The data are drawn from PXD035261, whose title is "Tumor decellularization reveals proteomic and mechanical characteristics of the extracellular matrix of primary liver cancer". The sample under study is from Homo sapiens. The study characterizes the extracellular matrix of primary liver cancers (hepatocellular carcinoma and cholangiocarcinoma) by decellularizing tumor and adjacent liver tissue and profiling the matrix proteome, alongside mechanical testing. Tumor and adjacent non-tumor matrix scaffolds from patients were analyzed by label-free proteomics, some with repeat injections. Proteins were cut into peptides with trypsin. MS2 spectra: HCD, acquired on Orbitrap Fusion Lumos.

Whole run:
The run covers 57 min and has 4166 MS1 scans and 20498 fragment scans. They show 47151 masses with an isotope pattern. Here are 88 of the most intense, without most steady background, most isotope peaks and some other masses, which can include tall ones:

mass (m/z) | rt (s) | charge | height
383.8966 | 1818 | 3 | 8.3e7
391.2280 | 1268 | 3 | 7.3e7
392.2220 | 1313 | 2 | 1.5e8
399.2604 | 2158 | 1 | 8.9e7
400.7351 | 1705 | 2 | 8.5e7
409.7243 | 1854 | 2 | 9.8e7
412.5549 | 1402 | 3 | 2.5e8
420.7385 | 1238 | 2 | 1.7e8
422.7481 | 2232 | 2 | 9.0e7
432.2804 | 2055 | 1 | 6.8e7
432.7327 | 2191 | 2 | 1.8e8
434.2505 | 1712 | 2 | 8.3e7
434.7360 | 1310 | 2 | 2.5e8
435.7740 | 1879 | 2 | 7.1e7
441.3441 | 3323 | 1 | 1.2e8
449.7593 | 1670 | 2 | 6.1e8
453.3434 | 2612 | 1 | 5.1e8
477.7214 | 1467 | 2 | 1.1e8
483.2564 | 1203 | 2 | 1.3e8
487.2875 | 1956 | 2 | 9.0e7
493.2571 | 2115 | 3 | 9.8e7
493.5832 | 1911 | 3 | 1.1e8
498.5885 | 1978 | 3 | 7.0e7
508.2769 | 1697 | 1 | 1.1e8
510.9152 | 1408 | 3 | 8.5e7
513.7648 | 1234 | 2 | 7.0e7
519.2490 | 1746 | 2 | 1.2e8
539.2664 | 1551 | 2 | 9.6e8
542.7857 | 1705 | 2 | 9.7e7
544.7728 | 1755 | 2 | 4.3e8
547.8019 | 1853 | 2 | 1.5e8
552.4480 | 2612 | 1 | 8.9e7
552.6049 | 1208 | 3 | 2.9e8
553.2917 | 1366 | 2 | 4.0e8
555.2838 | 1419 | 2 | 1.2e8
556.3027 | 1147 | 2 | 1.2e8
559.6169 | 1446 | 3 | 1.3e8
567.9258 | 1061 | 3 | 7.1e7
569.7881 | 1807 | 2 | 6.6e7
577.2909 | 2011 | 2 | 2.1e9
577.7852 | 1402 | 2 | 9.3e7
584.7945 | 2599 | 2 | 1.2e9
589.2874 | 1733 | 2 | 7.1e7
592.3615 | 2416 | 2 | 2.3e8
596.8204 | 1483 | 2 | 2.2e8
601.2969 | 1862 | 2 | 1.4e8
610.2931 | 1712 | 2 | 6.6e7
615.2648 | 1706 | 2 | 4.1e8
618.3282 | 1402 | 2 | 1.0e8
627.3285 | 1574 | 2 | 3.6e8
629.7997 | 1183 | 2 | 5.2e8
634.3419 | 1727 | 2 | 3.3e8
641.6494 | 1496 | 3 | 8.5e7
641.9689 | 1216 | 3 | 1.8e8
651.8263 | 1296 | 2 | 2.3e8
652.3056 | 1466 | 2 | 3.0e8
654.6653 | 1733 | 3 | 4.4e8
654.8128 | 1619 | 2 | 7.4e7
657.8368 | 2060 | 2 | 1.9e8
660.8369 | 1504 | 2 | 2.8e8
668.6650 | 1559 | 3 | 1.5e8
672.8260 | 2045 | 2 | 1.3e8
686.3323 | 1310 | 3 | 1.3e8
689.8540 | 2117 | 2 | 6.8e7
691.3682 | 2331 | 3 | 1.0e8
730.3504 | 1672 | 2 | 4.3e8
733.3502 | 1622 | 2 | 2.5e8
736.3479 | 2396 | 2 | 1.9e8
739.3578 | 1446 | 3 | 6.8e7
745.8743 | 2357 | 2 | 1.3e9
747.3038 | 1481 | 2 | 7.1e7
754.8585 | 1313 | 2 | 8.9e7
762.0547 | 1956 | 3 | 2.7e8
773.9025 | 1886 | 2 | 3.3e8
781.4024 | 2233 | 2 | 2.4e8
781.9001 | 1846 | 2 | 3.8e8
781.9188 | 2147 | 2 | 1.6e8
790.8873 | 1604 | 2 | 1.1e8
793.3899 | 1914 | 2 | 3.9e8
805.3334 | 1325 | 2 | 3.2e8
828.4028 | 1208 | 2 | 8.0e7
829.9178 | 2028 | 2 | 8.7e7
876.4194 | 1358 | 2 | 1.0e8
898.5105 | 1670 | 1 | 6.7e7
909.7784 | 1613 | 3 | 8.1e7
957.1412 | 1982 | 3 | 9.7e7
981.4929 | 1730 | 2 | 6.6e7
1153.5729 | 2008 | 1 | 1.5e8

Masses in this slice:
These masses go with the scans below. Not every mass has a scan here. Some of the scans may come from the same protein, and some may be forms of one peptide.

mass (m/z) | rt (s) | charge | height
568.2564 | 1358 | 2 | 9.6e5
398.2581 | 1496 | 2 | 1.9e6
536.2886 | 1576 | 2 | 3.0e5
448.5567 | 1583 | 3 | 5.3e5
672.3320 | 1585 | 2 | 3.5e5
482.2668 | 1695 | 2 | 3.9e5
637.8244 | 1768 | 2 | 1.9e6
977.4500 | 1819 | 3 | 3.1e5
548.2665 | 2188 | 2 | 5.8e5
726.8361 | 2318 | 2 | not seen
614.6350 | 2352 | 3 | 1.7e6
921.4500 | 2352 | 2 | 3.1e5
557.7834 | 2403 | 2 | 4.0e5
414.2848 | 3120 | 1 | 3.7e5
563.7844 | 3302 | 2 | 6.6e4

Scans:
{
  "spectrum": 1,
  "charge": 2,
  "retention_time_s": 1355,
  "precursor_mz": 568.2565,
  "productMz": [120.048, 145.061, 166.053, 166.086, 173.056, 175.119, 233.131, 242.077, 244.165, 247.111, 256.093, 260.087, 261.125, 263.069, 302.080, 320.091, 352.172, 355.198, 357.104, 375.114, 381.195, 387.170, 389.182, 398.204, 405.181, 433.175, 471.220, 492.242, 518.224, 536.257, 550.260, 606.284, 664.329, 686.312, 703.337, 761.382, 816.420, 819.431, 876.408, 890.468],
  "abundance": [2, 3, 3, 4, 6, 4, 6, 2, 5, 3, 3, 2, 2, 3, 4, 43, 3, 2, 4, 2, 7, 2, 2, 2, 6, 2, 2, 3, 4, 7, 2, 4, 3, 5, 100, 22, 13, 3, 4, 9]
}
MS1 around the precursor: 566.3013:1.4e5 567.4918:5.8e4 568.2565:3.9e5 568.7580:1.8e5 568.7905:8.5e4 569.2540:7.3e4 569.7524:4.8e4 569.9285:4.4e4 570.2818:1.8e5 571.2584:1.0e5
Annotation:
703.337 y6
320.091 b3
816.420 y7
536.257 parent-CH4SO²⁺
405.181 a4
233.131 int(M(ox)L-CO)
173.056 b2
686.312 y6-NH3
606.284 y5
175.119 y1
302.080 b3-H2O
352.172 y6²⁺
256.093 b3-CH4SO
145.061 a2
263.069 int(DM(ox))
492.242 y4
433.175 b4
261.125 int(M(ox)L)
Rank 1: GDM(ox)LPNSTER
Conf.: 0.99

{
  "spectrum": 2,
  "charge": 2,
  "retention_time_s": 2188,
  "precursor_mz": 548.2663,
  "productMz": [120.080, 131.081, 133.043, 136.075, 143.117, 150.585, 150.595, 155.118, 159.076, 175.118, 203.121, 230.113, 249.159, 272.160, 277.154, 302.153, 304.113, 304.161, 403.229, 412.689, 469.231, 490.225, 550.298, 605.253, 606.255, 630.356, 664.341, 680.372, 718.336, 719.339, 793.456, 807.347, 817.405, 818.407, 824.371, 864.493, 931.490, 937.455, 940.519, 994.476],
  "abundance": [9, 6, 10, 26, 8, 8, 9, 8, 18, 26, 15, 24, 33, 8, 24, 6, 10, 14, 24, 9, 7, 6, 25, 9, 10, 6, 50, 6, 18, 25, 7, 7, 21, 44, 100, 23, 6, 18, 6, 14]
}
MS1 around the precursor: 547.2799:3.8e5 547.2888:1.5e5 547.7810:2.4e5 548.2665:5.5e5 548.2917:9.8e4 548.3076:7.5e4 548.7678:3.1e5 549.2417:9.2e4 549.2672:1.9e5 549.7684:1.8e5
Annotation:
824.371 y6
664.341 y5
175.118 y1
550.298 y4
403.229 y3
937.455 y7
159.076 b2
304.161 y2
994.476 y8
133.043 imm C(cam)
412.689 y6²⁺
120.080 imm F
272.160 b3
469.231 y7²⁺
807.347 y6-NH3
490.225 int(NFVE)
131.081 a2
Rank 1: TGLC(cam)NFVER
Conf.: 0.99

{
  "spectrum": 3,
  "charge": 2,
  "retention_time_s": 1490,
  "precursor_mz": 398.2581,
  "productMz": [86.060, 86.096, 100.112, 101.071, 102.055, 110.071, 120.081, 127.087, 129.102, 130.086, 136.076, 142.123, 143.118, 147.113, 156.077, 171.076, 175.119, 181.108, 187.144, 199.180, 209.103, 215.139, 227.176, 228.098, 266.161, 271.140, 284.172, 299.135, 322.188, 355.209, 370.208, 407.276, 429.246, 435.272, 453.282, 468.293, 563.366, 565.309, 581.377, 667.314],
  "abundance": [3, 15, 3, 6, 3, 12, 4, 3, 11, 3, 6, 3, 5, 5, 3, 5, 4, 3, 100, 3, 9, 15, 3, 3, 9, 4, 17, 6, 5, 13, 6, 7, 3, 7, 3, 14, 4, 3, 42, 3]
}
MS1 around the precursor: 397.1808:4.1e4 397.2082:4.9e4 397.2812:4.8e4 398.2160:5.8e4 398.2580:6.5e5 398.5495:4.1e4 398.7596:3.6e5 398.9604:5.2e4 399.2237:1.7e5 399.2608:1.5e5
Annotation:
187.144 a2
581.377 y5
284.172 y2
86.096 imm L/I
215.139 b2
468.293 y4
355.209 y3
110.071 imm H
129.102 y1-H2O
266.161 y2-H2O
209.103 int(AH)
435.272 int(ILAH)
322.188 int(LAH)
147.113 y1
181.108 int(AH-CO)
199.180 int(II-CO)
130.086 y1-NH3
227.176 int(II)
Rank 1: TIILAHK
Conf.: 0.95

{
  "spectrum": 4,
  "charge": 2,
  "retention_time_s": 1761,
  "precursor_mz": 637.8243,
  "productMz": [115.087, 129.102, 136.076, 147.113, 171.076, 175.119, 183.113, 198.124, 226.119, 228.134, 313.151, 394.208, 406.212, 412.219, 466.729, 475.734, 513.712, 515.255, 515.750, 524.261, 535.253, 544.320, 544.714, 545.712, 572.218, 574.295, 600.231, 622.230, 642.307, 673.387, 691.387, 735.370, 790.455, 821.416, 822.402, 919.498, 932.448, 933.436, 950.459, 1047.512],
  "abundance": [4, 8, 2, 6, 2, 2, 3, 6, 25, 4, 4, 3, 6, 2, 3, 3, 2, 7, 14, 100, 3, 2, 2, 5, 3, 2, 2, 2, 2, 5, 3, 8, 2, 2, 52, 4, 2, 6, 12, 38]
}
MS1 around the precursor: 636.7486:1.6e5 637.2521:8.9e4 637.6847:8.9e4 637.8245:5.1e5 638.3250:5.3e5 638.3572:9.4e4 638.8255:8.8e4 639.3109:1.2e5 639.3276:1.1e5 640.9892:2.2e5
Annotation:
524.261 y9²⁺
822.402 y7
1047.512 y9
226.119 int(PQ)
515.750 y9-NH3²⁺
950.459 y8
129.102 y1-H2O
735.370 y6
515.255 y9-H2O²⁺
933.436 y8-NH3
198.124 int(PQ-CO)
406.212 y3
147.113 y1
313.151 int(PQS)
228.134 b3
535.253 y4
466.729 y8-H2O²⁺
475.734 y8²⁺
412.219 int(VPQS)
932.448 y8-H2O
642.307 int(PQSVTE)
Rank 1: AGVPQSVTEC(cam)VK
Conf.: 0.99

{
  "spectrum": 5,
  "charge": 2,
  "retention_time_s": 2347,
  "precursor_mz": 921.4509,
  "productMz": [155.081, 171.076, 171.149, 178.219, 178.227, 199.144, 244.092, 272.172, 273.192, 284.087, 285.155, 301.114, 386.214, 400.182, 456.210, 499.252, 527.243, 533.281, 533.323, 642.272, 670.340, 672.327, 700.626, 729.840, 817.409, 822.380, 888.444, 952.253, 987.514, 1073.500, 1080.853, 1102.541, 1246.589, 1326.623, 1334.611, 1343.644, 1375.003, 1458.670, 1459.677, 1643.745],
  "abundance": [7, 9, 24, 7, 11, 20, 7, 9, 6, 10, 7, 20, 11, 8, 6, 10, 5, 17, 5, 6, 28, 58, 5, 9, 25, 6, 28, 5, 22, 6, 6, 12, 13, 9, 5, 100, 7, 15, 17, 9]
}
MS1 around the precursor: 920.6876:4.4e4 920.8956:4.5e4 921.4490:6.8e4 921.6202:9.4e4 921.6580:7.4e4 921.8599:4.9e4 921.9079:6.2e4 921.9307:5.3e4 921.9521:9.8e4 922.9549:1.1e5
Annotation:
1343.644 y12
672.327 y12²⁺
888.444 y7
670.340 y5
817.409 y6
171.149 a2
987.514 y8
301.114 int(GQD)
199.144 b2
533.281 y4
1459.677 y13 isotope
1458.670 y13
1246.589 y11
1102.541 y9
386.214 y3
499.252 b5
1326.623 y12-NH3
272.172 y2
1643.745 y15
729.840 y13²⁺
400.182 int(VGQD)
155.081 int(PG)
285.155 int(VGQ)
244.092 int(QD)
822.380 y15²⁺
456.210 int(PGSDV)
527.243 int(PGSDVA)
Rank 1: VVGQDPGSDVAFHFNPR
Conf.: 0.99

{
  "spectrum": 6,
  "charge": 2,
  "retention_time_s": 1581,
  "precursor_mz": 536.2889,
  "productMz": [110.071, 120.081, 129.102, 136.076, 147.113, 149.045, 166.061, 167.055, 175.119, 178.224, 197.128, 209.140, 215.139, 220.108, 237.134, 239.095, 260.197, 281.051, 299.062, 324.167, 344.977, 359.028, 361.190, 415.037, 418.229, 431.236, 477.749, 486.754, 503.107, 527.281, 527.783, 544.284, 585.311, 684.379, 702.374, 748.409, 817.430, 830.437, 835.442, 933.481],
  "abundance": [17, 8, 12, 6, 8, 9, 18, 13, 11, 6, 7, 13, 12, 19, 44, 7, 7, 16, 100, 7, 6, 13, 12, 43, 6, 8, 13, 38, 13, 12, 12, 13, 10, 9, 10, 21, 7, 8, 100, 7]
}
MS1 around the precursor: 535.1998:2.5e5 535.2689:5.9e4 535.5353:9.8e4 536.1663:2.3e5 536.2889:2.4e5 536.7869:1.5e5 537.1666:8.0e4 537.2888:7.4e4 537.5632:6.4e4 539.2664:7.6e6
Annotation:
835.442 y7
237.134 b2
486.754 y8²⁺
748.409 y6
110.071 imm H
477.749 y8-H2O²⁺
209.140 a2
527.783 parent-H2O²⁺ isotope
527.281 parent-H2O²⁺
175.119 y1
120.081 imm F
324.167 b3
817.430 y7-H2O
418.229 y7²⁺
Rank 1: VHSFQQLGR
Conf.: 0.98

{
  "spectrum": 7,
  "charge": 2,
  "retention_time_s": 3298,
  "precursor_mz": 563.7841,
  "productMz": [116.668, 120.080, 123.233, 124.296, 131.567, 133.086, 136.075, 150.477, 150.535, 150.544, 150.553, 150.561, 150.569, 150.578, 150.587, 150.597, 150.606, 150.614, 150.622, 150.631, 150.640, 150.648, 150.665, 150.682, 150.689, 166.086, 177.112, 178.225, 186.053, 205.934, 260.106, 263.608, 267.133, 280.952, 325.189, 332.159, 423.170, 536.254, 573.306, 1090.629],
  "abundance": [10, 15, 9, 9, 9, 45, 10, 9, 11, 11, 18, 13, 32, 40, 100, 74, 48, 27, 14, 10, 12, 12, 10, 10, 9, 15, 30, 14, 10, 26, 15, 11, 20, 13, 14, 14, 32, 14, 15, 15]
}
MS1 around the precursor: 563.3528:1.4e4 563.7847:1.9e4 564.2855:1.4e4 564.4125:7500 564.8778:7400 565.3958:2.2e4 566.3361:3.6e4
Annotation:
423.170 b3
267.133 y2
573.306 y5-H2O
120.080 imm F
166.086 y1
260.106 b2
536.254 b4
136.075 imm Y
Rank 1: VC(cam)YLPLNTF
Conf.: 0.99

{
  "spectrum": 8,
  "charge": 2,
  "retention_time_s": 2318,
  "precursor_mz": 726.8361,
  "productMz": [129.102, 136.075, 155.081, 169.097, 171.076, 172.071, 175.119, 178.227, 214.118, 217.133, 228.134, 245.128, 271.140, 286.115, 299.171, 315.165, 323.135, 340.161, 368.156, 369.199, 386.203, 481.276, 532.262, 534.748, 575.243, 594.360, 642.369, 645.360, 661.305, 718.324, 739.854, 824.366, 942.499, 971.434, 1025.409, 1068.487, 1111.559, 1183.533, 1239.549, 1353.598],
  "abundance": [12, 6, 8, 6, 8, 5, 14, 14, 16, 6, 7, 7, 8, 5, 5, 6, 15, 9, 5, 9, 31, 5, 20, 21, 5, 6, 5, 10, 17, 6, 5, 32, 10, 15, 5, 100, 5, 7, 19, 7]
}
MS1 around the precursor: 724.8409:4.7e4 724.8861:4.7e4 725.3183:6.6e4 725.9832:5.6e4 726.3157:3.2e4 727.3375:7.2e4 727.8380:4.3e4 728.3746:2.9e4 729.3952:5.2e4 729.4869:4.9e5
Annotation:
1068.487 y8
824.366 y6
534.748 y8²⁺
532.262 y4
1239.549 y10
661.305 y5
214.118 b2
971.434 y7
175.119 y1
369.199 y3
271.140 b3
245.128 int(PF)
1353.598 y11
136.075 imm Y
718.324 parent-NH3²⁺
217.133 int(PF-CO)
368.156 b4-NH3
172.071 int(NG)
286.115 int(NGN)
Rank 1: VNGNPFYEYGHR
Conf.: 0.99

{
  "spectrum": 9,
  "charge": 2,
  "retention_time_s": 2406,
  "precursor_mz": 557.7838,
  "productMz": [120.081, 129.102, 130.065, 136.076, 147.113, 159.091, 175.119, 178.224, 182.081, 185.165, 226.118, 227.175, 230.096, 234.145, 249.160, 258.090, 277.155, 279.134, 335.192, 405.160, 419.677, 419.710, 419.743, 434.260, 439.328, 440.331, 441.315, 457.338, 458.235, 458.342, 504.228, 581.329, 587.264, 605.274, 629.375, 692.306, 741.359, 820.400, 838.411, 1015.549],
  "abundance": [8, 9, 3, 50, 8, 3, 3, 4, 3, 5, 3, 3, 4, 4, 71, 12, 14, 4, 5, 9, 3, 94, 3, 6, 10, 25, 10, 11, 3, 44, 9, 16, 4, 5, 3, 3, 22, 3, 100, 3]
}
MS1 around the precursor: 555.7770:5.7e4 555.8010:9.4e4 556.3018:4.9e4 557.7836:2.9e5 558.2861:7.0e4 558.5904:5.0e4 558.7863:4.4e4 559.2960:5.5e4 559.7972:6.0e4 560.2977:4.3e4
Annotation:
838.411 y7
419.710 y7²⁺
249.160 a2
136.076 imm Y
741.359 y6
581.329 y5
277.155 b2
258.090 int(PC(cam))
405.160 int(PC(cam)F)
504.228 int(PC(cam)FV)
129.102 y1-H2O
147.113 y1
120.081 imm F
434.260 y4
605.274 int(PC(cam)FVT)
335.192 y3
230.096 int(PC(cam)-CO)
234.145 y2
820.400 y7-H2O
692.306 int(PC(cam)FVTS)
Rank 1: YLPC(cam)FVTSK
Conf.: 0.99

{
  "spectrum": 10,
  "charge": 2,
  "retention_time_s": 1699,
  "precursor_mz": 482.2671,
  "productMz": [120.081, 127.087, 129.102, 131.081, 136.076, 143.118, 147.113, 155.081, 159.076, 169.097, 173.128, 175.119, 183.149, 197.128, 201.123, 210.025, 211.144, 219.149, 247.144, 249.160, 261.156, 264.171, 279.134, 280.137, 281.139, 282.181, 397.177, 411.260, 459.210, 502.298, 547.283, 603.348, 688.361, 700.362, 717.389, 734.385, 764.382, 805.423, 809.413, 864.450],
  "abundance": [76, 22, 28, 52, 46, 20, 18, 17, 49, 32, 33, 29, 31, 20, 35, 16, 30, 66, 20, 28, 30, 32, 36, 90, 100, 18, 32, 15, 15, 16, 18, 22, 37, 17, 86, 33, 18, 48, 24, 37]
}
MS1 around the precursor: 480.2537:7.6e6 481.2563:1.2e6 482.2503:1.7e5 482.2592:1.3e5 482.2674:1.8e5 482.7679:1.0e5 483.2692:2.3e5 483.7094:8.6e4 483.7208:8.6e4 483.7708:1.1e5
Annotation:
717.389 y7
120.081 imm F
219.149 a2
864.450 y8
261.156 y3
129.102 y1-H2O
603.348 y6
247.144 b2
147.113 y1
700.362 y7-NH3
502.298 y5
Rank 1: VFNTLQGGK
Conf.: 0.99

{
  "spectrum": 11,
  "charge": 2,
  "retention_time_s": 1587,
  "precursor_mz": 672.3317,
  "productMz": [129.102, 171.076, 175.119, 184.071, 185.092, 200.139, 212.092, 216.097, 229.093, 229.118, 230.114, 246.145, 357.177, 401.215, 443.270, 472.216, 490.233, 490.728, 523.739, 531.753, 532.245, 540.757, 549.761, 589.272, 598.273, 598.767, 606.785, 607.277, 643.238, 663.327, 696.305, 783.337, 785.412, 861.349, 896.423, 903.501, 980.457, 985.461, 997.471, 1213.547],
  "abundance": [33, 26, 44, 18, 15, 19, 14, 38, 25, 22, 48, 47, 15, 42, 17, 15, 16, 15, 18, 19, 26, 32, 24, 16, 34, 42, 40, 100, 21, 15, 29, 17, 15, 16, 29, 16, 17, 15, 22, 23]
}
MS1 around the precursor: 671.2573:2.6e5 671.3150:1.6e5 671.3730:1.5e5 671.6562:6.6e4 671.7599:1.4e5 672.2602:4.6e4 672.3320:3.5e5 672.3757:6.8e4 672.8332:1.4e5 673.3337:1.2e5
Annotation:
246.145 y2
606.785 b11²⁺
598.273 b11-NH3²⁺
540.757 b10-H2O²⁺
896.423 b8
696.305 b6
229.093 b2
549.761 b10²⁺
997.471 b9
229.118 y2-NH3
783.337 b7
490.233 b9-H2O²⁺
663.327 parent-H2O²⁺
490.728 b9-NH3²⁺
472.216 b4
785.412 y7
Rank 1: NNKDSHSLTTNI
Conf.: 0.99

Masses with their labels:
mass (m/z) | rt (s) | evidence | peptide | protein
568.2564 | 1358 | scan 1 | GDM(ox)LPNSTER | PCBP1 (or a close relative)
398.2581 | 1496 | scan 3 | TIILAHK | MAT1A (or a close relative)
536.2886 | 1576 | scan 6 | VHSFQQLGR | EGFL7
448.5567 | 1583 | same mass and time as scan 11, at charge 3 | NNKDSHSLTTNI | FGA
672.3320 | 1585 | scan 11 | NNKDSHSLTTNI | FGA
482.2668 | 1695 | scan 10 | VFNTLQGGK | LGALS4
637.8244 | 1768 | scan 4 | AGVPQSVTEC(cam)VK | PCBP1
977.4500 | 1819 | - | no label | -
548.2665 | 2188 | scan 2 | TGLC(cam)NFVER | TIMP3
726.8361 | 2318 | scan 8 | VNGNPFYEYGHR | LGALS4
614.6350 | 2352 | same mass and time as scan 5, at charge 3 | VVGQDPGSDVAFHFNPR | LGALS4
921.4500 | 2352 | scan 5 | VVGQDPGSDVAFHFNPR | LGALS4
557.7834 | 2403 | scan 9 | YLPC(cam)FVTSK | TIMP3
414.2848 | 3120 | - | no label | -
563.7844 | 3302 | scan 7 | VC(cam)YLPLNTF | FARP1 (or a close relative)

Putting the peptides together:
- Scans 1 and 4: 2 peptides of Poly(rC)-binding protein 1 (PCBP1, Q15365). These scans cover residues 135-144 and 149-160 of its 356 residues. 1 of the peptides could also come from a close relative.
- Scans 2 and 9: 2 peptides of Metalloproteinase inhibitor 3 (TIMP3, P35625). These scans cover residues 115-123 and 152-160 of its 211 residues.
- Scans 5, 8 and 10: 3 peptides of Galectin-4 (LGALS4, P56470). These scans cover residues 51-67, 75-83 and 116-127 of its 323 residues.